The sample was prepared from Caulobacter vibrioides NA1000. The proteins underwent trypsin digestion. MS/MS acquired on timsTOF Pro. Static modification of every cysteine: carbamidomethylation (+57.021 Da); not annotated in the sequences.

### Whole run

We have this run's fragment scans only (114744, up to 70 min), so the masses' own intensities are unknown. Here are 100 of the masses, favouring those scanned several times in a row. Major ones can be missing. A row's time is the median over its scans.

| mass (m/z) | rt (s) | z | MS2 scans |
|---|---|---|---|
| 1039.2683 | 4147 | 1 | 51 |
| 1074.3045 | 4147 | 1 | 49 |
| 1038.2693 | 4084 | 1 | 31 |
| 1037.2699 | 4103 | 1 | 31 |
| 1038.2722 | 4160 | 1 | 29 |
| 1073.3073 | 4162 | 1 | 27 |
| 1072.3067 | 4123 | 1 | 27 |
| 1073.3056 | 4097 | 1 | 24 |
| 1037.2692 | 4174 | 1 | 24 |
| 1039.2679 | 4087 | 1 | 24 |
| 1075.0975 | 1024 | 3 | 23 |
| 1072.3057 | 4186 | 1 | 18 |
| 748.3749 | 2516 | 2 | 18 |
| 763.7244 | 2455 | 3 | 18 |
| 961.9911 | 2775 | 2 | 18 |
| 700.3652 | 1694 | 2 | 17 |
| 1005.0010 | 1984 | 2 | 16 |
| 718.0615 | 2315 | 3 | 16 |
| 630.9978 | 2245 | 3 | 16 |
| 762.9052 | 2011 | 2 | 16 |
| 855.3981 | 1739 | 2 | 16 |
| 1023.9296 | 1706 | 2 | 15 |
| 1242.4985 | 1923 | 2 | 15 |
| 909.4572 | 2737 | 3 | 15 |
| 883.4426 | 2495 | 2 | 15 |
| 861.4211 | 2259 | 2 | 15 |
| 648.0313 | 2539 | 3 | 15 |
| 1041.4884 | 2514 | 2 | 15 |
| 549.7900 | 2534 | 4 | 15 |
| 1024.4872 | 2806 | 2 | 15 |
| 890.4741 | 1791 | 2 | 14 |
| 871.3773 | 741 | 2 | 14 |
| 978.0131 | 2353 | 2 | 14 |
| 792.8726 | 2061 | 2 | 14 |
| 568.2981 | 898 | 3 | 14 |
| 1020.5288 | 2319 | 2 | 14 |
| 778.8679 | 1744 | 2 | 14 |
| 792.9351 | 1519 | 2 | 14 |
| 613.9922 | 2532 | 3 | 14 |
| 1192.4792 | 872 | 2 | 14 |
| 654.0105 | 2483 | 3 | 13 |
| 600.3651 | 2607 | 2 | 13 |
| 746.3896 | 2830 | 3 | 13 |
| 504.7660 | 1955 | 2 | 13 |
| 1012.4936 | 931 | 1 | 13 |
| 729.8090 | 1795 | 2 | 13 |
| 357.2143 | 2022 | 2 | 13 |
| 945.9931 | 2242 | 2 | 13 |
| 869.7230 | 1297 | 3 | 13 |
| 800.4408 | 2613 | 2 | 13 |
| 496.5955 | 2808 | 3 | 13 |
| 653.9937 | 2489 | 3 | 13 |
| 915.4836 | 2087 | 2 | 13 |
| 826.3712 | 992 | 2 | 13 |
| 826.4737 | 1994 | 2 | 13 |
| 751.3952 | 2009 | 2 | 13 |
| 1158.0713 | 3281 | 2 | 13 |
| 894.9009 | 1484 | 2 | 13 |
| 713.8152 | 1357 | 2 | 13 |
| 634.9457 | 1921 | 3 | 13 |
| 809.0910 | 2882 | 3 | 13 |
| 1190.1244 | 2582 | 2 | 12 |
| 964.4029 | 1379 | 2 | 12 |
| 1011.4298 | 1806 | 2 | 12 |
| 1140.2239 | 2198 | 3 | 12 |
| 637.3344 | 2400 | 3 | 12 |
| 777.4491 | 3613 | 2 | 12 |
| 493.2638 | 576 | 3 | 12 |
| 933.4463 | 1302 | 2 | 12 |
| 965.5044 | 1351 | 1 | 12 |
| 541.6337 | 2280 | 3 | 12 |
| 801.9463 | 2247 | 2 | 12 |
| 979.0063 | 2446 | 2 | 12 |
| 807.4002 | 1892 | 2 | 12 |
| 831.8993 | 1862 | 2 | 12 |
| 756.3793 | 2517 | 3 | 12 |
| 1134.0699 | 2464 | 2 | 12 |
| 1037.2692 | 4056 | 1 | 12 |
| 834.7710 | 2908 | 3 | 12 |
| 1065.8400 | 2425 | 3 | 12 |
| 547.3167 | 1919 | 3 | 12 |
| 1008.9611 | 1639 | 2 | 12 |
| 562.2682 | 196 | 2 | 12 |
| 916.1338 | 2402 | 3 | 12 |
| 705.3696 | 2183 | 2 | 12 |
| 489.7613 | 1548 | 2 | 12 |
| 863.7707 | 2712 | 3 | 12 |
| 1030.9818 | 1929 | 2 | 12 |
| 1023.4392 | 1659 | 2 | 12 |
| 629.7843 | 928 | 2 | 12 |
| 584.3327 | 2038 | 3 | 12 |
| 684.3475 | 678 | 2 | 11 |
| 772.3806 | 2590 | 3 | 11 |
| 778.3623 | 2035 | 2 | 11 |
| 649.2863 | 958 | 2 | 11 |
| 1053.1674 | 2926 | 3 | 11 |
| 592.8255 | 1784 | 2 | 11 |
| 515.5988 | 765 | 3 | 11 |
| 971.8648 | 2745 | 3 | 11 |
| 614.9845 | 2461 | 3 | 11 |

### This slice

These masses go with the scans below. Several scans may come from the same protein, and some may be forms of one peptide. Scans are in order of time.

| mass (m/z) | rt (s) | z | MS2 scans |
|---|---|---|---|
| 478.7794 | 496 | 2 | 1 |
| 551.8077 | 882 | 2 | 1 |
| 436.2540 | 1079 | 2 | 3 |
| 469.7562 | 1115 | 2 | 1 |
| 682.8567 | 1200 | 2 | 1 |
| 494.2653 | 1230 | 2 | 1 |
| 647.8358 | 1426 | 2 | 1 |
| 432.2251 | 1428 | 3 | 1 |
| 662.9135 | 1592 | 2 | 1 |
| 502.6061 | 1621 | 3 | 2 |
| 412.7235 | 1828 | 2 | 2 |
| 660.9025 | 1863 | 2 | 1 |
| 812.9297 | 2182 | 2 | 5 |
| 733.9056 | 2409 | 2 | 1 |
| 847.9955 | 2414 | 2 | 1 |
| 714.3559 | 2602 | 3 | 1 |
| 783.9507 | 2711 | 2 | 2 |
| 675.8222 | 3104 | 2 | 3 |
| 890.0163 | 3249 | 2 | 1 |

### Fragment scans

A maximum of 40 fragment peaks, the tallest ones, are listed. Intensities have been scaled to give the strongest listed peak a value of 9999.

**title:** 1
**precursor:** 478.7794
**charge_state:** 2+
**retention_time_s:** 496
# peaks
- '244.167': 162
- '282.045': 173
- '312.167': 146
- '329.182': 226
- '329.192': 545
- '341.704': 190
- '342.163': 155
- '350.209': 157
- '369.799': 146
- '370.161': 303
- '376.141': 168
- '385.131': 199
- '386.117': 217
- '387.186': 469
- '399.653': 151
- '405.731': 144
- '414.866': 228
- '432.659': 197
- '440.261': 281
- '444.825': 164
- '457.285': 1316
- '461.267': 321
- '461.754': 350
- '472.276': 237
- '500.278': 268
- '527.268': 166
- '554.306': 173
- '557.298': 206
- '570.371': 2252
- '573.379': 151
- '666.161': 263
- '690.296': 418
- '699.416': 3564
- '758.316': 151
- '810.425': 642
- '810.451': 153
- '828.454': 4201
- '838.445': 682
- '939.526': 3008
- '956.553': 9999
Matches:
1. KEELKGPR (0.99)
From: Glycine--tRNA ligase beta subunit (glyS, A0A0H3C804)
Annotated peaks:
329.192	y_3 +GPR
457.285	y_4 +K
570.371	y_5 +L
699.416	y_6 +E
350.209	y_6++
828.454	y_7 +E
387.186	b_3 +KEE
312.167	y_3-NH3
440.261	y_4-NH3
810.451	y_7-H2O
405.731	y_7-H2O++
370.161	b_3-NH3
956.553	precursor

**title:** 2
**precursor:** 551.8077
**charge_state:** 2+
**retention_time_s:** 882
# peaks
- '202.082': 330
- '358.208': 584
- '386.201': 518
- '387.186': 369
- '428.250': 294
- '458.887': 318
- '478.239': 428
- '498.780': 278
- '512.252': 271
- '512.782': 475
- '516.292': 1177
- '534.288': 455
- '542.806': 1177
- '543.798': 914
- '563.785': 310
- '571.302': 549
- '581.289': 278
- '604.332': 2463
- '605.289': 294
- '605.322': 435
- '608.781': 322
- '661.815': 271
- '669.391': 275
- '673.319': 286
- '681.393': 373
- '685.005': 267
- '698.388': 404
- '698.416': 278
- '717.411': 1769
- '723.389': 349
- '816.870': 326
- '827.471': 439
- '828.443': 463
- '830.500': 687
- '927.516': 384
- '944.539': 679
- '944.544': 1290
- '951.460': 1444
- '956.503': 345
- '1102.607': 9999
Matches:
1. ASNILKAEEK (0.99)
From: Glycine--tRNA ligase beta subunit (glyS, A0A0H3C804)
Annotated peaks:
604.332	y_5
717.411	y_6 +L
830.500	y_7 +I
944.539	y_8 +N
516.292	y_9++ +S
386.201	b_4
698.416	b_7 +LKA
827.471	b_8 +E
956.503	b_9 +E
387.186	y_3-H2O
927.516	y_8-NH3
681.393	b_7-NH3
358.208	a_4
542.806	precursor-H2O++
1102.607	precursor
428.250	internal SNIL

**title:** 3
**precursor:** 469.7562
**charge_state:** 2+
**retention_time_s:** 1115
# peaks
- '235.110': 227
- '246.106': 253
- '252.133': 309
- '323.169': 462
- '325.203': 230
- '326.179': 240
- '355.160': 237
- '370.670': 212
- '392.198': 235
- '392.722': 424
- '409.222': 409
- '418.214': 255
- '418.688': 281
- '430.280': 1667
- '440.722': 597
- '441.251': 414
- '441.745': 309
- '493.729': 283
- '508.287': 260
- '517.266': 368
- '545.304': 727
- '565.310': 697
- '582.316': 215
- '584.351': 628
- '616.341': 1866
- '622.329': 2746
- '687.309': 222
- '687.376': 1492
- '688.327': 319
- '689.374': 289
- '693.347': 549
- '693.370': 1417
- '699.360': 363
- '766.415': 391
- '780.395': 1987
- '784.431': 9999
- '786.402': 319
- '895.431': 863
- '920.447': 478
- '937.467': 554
Matches:
1. GPPAADLAAR (0.99)
From: HAD family hydrolase (CCNA_02548, A0A0H3CA24)
Annotated peaks:
430.280	y_4
545.304	y_5 +D
616.341	y_6 +A
687.376	y_7 +A
784.431	y_8 +P
392.722	y_8++
441.251	y_9++ +P
252.133	b_3 +GPP
323.169	b_4 +A
622.329	b_7 +ADL
693.347	b_8 +A
766.415	y_8-H2O
355.160	internal PAAD

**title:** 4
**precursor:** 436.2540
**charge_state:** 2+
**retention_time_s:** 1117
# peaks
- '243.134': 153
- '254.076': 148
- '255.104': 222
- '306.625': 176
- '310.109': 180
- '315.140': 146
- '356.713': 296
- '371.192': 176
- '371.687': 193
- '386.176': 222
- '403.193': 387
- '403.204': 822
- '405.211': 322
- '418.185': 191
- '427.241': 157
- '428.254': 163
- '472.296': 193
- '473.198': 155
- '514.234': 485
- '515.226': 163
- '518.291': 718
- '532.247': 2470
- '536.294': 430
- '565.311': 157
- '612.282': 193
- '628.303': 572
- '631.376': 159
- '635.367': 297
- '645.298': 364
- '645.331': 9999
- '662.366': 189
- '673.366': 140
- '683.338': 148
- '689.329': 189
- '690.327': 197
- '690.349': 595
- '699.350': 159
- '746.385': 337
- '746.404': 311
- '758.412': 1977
Matches:
1. IILENNR (0.99)
From: Glycine--tRNA ligase beta subunit (glyS, A0A0H3C804)
Annotated peaks:
403.204	y_3 +NNR
532.247	y_4 +E
645.331	y_5 +L
758.412	y_6 +I
386.176	y_3-NH3
514.234	y_4-H2O
515.226	y_4-NH3
628.303	y_5-NH3
371.192	y_6-NH3++
427.241	precursor-H2O++
243.134	internal LE

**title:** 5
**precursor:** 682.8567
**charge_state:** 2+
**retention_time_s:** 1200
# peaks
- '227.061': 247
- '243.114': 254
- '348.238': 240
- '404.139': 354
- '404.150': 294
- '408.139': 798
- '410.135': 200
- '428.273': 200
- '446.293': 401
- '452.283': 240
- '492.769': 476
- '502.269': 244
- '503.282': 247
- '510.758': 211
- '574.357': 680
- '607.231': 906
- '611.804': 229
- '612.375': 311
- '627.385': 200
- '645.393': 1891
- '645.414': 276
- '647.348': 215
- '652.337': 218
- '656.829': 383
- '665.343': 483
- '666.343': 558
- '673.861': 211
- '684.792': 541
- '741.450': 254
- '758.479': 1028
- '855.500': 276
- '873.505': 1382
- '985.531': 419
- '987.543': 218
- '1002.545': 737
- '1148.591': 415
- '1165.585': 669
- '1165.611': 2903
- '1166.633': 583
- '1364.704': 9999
Matches:
1. AQYEEVARRSR (0.99)
Annotated peaks:
574.357	y_4
645.393	y_5 +A
873.505	y_7 +EV
1002.545	y_8 +E
1165.611	y_9 +Y
647.348	y_10++ +Q
627.385	y_5-H2O
855.500	y_7-H2O
985.531	y_8-NH3
492.769	y_8-H2O++
1148.591	y_9-NH3
673.861	precursor-H2O++
1364.704	precursor

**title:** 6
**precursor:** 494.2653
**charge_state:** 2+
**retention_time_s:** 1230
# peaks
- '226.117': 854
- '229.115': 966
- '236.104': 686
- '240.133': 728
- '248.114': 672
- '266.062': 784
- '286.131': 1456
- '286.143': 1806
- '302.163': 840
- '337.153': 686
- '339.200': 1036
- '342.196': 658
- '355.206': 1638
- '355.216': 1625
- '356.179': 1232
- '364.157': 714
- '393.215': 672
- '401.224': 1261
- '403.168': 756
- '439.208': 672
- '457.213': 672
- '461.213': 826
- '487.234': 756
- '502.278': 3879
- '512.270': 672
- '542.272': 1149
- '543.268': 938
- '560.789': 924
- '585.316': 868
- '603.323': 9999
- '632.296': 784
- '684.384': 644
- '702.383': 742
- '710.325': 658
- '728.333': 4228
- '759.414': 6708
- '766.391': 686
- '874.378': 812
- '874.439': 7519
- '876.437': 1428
Matches:
1. LDGVTFHAK (0.99)
From: Glycine--tRNA ligase beta subunit (glyS, A0A0H3C804)
Annotated peaks:
355.206	y_3 +HAK
502.278	y_4 +F
603.323	y_5 +T
302.163	y_5++
702.383	y_6 +V
759.414	y_7 +G
874.439	y_8 +D
229.115	b_2 +LD
286.143	b_3 +G
585.316	y_5-H2O
684.384	y_6-H2O

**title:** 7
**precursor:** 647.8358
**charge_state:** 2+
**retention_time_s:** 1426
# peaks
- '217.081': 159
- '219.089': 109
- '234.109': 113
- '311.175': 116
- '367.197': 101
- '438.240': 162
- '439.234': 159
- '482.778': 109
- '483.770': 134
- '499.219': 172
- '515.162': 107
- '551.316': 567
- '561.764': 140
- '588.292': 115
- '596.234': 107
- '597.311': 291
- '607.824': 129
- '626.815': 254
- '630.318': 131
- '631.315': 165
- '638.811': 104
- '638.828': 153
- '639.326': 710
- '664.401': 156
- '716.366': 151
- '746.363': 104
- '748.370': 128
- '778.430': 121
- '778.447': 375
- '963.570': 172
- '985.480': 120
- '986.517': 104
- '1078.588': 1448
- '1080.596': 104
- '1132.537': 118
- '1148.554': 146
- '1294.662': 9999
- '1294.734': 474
Matches:
1. TDDGKNLLAGYK (0.99)
From: Glycine--tRNA ligase beta subunit (glyS, A0A0H3C804)
Annotated peaks:
367.197	y_3 +GYK
438.240	y_4 +A
551.316	y_5 +L
664.401	y_6 +L
778.447	y_7 +N
963.570	y_9 +GK
1078.588	y_10 +D
597.311	y_11++ +D
217.081	b_2 +TD
985.480	b_10
1148.554	b_11 +Y
499.219	b_5-H2O
638.828	precursor-H2O++
639.326	precursor-NH3++
1294.662	precursor

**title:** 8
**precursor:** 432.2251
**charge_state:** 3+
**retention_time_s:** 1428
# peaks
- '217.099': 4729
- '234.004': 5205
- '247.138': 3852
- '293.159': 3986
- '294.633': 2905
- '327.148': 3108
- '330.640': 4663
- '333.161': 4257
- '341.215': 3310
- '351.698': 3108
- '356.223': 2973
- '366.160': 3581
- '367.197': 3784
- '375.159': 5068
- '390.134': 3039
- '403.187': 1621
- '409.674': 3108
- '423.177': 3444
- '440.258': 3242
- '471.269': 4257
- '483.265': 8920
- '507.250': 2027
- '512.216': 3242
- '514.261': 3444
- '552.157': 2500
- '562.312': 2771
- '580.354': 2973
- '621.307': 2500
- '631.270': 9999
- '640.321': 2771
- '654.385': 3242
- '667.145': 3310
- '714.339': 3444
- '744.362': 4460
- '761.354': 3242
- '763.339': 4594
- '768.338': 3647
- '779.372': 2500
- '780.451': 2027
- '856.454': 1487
Matches:
1. TDDGKNLLAGYK (0.90)
From: Glycine--tRNA ligase beta subunit (glyS, A0A0H3C804)
Annotated peaks:
367.197	y_3 +GYK
631.270	b_6
744.362	b_7 +L

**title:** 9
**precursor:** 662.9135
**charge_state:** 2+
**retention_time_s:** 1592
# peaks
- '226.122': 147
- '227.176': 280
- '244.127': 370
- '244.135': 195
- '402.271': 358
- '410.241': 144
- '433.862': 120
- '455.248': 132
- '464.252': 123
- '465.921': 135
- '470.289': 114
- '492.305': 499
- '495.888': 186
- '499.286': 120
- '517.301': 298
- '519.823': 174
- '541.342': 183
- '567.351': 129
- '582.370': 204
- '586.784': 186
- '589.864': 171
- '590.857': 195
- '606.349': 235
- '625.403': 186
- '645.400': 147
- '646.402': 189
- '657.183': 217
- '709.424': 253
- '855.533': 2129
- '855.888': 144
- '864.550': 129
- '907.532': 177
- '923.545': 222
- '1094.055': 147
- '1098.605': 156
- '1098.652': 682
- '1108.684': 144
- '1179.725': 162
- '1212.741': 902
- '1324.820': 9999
Matches:
1. LLDKPLKDALAK (0.99)
From: Glycine--tRNA ligase beta subunit (glyS, A0A0H3C804)
Annotated peaks:
402.271	y_4
517.301	y_5 +D
645.400	y_6 +K
855.533	y_8 +PL
1098.652	y_10 +DK
227.176	b_2 +LL
470.289	b_4 +DK
567.351	b_5 +P
923.545	b_8 +LKD
589.864	b_11++ +ALA
499.286	y_5-H2O
1324.820	precursor

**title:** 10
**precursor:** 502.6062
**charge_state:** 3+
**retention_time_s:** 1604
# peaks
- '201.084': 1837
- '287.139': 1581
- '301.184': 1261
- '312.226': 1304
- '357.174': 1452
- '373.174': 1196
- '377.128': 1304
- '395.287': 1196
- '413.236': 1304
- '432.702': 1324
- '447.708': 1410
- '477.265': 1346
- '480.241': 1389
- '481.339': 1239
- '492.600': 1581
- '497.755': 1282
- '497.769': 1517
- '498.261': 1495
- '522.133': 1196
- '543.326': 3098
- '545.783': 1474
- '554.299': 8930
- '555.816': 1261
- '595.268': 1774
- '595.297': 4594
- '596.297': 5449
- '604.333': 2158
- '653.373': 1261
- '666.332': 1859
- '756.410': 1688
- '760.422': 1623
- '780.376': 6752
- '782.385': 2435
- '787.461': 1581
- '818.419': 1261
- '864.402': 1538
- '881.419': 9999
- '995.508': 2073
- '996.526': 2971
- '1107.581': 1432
Matches:
1. AEVVILTNAPEHGR (0.99)
From: HAD family hydrolase (CCNA_02548, A0A0H3CA24)
Annotated peaks:
595.297	y_5
666.332	y_6 +A
780.376	y_7 +N
881.419	y_8 +T
497.755	y_9++ +L
1107.581	y_10 +I
554.299	y_10++
653.373	y_12++ +VV
201.084	b_2 +AE
864.402	y_8-NH3
432.702	y_8-NH3++
545.783	y_10-NH3++
312.226	internal VVI
498.261	y_9++ M+1

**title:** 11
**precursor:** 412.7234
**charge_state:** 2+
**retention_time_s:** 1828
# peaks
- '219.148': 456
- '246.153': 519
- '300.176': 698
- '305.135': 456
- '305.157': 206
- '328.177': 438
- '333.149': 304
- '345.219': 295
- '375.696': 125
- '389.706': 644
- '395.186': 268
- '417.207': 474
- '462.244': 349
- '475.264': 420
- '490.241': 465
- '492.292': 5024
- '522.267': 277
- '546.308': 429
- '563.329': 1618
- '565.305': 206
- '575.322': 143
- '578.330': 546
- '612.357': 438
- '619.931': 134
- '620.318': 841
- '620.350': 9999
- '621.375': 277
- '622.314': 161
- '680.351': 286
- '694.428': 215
Matches:
1. GFGAFVAR (0.99)
From: HAD family hydrolase (CCNA_02548, A0A0H3CA24)
Annotated peaks:
246.153	y_2 +AR
345.219	y_3 +V
492.292	y_4 +F
563.329	y_5 +A
620.350	y_6 +G
333.149	b_4
475.264	y_4-NH3
546.308	y_5-NH3
375.696	y_7-NH3++
305.157	a_4

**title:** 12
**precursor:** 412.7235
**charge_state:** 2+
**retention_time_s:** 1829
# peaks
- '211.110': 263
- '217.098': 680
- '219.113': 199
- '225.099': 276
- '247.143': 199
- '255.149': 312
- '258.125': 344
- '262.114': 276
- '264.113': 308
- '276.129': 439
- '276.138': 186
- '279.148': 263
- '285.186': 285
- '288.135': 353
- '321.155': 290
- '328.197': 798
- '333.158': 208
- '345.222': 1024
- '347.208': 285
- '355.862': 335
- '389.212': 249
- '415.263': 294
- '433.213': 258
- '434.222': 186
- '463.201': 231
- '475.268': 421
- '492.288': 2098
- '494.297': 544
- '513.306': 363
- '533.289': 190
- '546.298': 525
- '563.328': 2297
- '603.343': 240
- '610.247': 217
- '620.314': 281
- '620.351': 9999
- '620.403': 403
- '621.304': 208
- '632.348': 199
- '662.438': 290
The same precursor as scan 11 and at about the same time. Shared peaks include that scan's b_4, y_3, y_4, y_5 and y_6.
Matches:
1. GFGAFVAR (0.99)
From: HAD family hydrolase (CCNA_02548, A0A0H3CA24)
Annotated peaks:
345.222	y_3 +VAR
492.288	y_4 +F
563.328	y_5 +A
620.351	y_6 +G
262.114	b_3 +GFG
333.158	b_4 +A
328.197	y_3-NH3
475.268	y_4-NH3
546.298	y_5-NH3
219.113	internal AF
247.143	internal FV

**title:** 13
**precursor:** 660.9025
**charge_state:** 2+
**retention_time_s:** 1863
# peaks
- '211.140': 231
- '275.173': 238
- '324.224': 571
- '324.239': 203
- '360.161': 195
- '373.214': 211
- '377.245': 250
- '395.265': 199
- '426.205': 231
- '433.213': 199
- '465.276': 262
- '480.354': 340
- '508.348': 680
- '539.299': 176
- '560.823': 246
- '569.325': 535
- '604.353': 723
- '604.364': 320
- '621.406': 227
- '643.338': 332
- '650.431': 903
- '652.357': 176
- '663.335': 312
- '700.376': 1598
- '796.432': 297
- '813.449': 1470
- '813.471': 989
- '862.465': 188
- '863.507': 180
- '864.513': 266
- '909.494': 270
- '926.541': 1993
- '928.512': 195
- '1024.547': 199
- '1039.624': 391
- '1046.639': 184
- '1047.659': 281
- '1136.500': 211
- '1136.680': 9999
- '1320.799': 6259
Matches:
1. IAPLIIGRPDQK (0.99)
From: Transposase (CCNA_00977, A0A0H3C7V5)
Annotated peaks:
275.173	y_2 +QK
700.376	y_6
813.449	y_7 +I
926.541	y_8 +I
1039.624	y_9 +L
1136.680	y_10 +P
604.364	y_11++ +A
395.265	b_4
508.348	b_5 +I
1046.639	b_10
796.432	y_7-NH3
480.354	a_5
1320.799	precursor
650.431	internal PLIIGR

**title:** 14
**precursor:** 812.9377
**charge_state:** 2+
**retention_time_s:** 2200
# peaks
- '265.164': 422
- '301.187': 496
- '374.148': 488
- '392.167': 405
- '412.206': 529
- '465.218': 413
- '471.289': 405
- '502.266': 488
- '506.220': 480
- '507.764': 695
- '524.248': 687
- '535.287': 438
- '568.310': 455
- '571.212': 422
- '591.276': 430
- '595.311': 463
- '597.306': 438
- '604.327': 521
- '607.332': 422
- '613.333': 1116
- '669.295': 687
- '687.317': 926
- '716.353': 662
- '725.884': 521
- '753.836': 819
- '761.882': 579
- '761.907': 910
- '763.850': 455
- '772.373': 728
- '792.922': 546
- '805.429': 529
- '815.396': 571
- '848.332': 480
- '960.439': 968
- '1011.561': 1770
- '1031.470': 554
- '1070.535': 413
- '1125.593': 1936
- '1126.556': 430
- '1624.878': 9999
Matches:
1. THGLDYPLIINSGPK (0.90)
From: HAD family hydrolase (CCNA_02548, A0A0H3CA24)
Annotated peaks:
301.187	y_3 +GPK
502.266	y_5 +NS
524.248	b_5
687.317	b_6 +Y
669.295	b_6-H2O
1624.878	precursor

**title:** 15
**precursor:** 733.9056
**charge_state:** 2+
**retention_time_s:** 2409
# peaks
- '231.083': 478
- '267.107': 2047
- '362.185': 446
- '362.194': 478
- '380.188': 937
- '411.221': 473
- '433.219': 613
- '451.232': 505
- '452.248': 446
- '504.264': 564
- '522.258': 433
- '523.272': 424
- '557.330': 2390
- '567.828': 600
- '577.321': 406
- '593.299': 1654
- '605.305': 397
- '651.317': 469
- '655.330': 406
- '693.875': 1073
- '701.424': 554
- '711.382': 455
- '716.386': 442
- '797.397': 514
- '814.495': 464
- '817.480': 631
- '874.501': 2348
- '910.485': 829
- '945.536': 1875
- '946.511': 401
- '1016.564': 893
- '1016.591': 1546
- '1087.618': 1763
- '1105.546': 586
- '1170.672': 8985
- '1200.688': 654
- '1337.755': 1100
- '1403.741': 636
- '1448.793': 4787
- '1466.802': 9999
Matches:
1. EHLAAAGFLPEALK (0.99)
From: Glycine--tRNA ligase beta subunit (glyS, A0A0H3C804)
Annotated peaks:
557.330	y_5
817.480	y_7 +FL
874.501	y_8 +G
945.536	y_9 +A
1016.564	y_10 +A
1087.618	y_11 +A
1200.688	y_12 +L
1337.755	y_13 +H
267.107	b_2 +EH
380.188	b_3 +L
451.232	b_4 +A
522.258	b_5 +A
593.299	b_6 +A
797.397	b_8 +GF
910.485	b_9 +L
504.264	b_10++ +P
362.185	b_3-H2O
433.219	b_4-H2O
1466.802	precursor
411.221	internal LPEA

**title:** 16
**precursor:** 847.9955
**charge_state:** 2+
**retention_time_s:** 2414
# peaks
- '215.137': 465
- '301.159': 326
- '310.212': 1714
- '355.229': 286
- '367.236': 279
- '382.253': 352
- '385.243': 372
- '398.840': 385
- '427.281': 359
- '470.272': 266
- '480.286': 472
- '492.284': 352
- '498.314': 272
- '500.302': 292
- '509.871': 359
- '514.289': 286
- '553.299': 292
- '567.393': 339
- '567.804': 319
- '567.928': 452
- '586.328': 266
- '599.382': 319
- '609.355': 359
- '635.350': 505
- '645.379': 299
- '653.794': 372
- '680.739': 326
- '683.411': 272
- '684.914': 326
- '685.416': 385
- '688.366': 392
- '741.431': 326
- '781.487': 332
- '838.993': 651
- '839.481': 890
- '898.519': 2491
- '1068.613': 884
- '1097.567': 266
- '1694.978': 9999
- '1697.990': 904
Matches:
1. LTLVAEGLPLAQADRK (0.90)
From: Glycine--tRNA ligase beta subunit (glyS, A0A0H3C804)
Annotated peaks:
688.366	y_6
898.519	y_8 +PL
1068.613	y_10 +GL
215.137	b_2 +LT
310.212	b_3-H2O
609.355	b_6-H2O
838.993	precursor-H2O++
839.481	precursor-NH3++
1694.978	precursor
385.243	internal TLVA

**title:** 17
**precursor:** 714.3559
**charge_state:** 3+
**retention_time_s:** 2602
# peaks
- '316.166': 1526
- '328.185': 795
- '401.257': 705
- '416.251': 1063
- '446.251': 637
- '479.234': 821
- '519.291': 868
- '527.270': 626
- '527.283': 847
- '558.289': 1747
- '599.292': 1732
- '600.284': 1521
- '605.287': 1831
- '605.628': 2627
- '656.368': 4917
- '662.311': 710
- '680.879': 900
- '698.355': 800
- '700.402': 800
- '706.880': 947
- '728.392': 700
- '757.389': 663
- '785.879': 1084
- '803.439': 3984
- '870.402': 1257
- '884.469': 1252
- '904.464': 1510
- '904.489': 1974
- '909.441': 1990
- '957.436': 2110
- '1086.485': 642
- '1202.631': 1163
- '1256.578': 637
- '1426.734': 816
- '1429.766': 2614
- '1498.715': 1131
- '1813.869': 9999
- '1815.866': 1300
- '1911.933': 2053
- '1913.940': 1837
Matches:
1. EVVPFAIEGIESGDVTEGHR (0.90)
From: Glycine--tRNA ligase beta subunit (glyS, A0A0H3C804)
Annotated peaks:
599.292	y_5
698.355	y_6 +V
870.402	y_8 +GD
957.436	y_9 +S
1086.485	y_10 +E
600.284	y_11++ +I
1256.578	y_12 +G
1498.715	y_14 +IE
1813.869	y_17 +PFA
328.185	b_3 +EVV
316.166	internal PFA
558.289	internal PFAIE

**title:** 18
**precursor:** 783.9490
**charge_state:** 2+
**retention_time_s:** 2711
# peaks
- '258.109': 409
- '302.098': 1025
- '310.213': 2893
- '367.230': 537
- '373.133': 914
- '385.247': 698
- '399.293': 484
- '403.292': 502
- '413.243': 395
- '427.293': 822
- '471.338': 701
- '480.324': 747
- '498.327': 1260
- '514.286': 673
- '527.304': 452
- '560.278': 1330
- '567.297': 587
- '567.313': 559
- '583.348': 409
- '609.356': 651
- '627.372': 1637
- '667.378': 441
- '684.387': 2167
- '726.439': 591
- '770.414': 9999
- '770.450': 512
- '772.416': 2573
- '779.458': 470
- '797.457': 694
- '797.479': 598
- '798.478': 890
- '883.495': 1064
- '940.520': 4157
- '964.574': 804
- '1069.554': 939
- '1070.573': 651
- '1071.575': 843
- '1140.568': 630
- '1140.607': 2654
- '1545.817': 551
Against scan 16, this peptide measures about 128.09 Da lighter. Moved by the same mass: that scan's y_6 to 560.278 (y_5 here), y_8 to 770.414 (y_7 here), y_10 to 940.520 (y_9 here).
Matches:
1. LTLVAEGLPLAQADR (0.90)
From: Glycine--tRNA ligase beta subunit (glyS, A0A0H3C804)
Annotated peaks:
560.278	y_5
770.414	y_7 +PL
883.495	y_8 +L
940.520	y_9 +G
1069.554	y_10 +E
1140.607	y_11 +A
427.293	b_4
498.327	b_5 +A
627.372	b_6 +E
684.387	b_7 +G
797.479	b_8 +L
310.213	b_3-H2O
480.324	b_5-H2O
609.356	b_6-H2O
779.458	b_8-H2O
399.293	a_4
258.109	internal AEG

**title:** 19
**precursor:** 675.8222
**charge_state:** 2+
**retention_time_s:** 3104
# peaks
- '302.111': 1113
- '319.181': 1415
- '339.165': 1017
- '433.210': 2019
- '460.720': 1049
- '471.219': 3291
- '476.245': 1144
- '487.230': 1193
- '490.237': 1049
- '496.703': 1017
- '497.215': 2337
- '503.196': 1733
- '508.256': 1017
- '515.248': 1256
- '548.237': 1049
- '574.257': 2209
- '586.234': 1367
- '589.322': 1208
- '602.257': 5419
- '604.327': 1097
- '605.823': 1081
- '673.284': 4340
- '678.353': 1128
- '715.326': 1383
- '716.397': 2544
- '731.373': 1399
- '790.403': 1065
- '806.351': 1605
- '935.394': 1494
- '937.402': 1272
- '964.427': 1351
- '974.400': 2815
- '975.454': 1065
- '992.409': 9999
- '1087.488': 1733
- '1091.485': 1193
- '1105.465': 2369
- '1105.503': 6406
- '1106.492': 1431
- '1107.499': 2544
Matches:
1. DAMGQVADFGLIGG (0.90)
From: Glycine--tRNA ligase beta subunit (glyS, A0A0H3C804)
Annotated peaks:
678.353	y_7
503.196	b_5
602.257	b_6 +V
673.284	b_7 +A
935.394	b_9 +DF
992.409	b_10 +G
1105.503	b_11 +L
731.373	y_8-H2O
974.400	b_10-H2O
1087.488	b_11-H2O
433.210	internal VADF

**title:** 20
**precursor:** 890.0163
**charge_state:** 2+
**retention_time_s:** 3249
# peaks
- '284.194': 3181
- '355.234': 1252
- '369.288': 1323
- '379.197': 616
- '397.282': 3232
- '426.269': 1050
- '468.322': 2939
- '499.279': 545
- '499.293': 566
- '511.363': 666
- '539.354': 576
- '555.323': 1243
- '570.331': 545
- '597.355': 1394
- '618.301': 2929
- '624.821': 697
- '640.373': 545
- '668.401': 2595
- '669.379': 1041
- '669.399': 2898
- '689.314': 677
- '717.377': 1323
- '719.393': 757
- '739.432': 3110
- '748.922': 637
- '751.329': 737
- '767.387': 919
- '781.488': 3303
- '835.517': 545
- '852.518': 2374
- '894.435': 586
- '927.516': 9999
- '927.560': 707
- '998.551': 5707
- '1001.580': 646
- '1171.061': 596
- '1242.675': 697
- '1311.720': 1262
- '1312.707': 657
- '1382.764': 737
Matches:
1. IVALAAEIAPLVGADVEK (0.99)
From: Glycine--tRNA ligase beta subunit (glyS, A0A0H3C804)
Annotated peaks:
618.301	y_6
717.377	y_7 +V
927.516	y_9 +PL
998.551	y_10 +A
1311.720	y_13 +AEI
1382.764	y_14 +A
284.194	b_3 +IVA
397.282	b_4 +L
468.322	b_5 +A
539.354	b_6 +A
668.401	b_7 +E
781.488	b_8 +I
852.518	b_9 +A
369.288	a_4
511.363	a_6
355.234	internal VALA

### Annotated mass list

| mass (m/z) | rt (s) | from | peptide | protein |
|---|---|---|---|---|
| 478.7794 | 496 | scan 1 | KEELKGPR | glyS |
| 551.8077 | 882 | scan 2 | ASNILKAEEK | glyS |
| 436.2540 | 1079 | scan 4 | IILENNR | glyS |
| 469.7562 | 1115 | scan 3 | GPPAADLAAR | HAD family hydrolase (A0A0H3CA24) |
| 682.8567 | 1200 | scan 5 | AQYEEVARRSR | - |
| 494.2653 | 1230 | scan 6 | LDGVTFHAK | glyS |
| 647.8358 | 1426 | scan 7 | TDDGKNLLAGYK | glyS |
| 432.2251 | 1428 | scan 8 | TDDGKNLLAGYK | glyS |
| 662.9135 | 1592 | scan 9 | LLDKPLKDALAK | glyS |
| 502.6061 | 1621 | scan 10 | AEVVILTNAPEHGR | HAD family hydrolase (A0A0H3CA24) |
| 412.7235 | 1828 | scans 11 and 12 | GFGAFVAR | HAD family hydrolase (A0A0H3CA24) |
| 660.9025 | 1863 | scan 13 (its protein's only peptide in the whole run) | IAPLIIGRPDQK | Transposase (A0A0H3C7V5) (rests on one peptide) |
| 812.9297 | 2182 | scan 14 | THGLDYPLIINSGPK | HAD family hydrolase (A0A0H3CA24) |
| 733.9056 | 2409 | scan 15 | EHLAAAGFLPEALK | glyS |
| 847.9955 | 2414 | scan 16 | LTLVAEGLPLAQADRK | glyS |
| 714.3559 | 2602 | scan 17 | EVVPFAIEGIESGDVTEGHR | glyS |
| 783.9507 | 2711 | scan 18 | LTLVAEGLPLAQADR | glyS |
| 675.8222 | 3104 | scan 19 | DAMGQVADFGLIGG | glyS |
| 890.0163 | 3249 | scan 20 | IVALAAEIAPLVGADVEK | glyS |

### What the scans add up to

- Scans 1, 2, 4, 6, 7, 8, 9, 15, 16, 17, 18, 19 and 20: 12 peptides of Glycine--tRNA ligase beta subunit (glyS, A0A0H3C804). These scans cover residues 31-44, 52-74, 158-177, 338-346, 357-374, 479-485, 574-585, 587-596, 624-635 and 679-692 of its 692 residues.
- Scans 3, 10, 11, 12 and 14: 4 peptides of HAD family hydrolase (CCNA_02548, A0A0H3CA24). These scans cover residues 34-41, 103-116 and 125-149 of its 215 residues.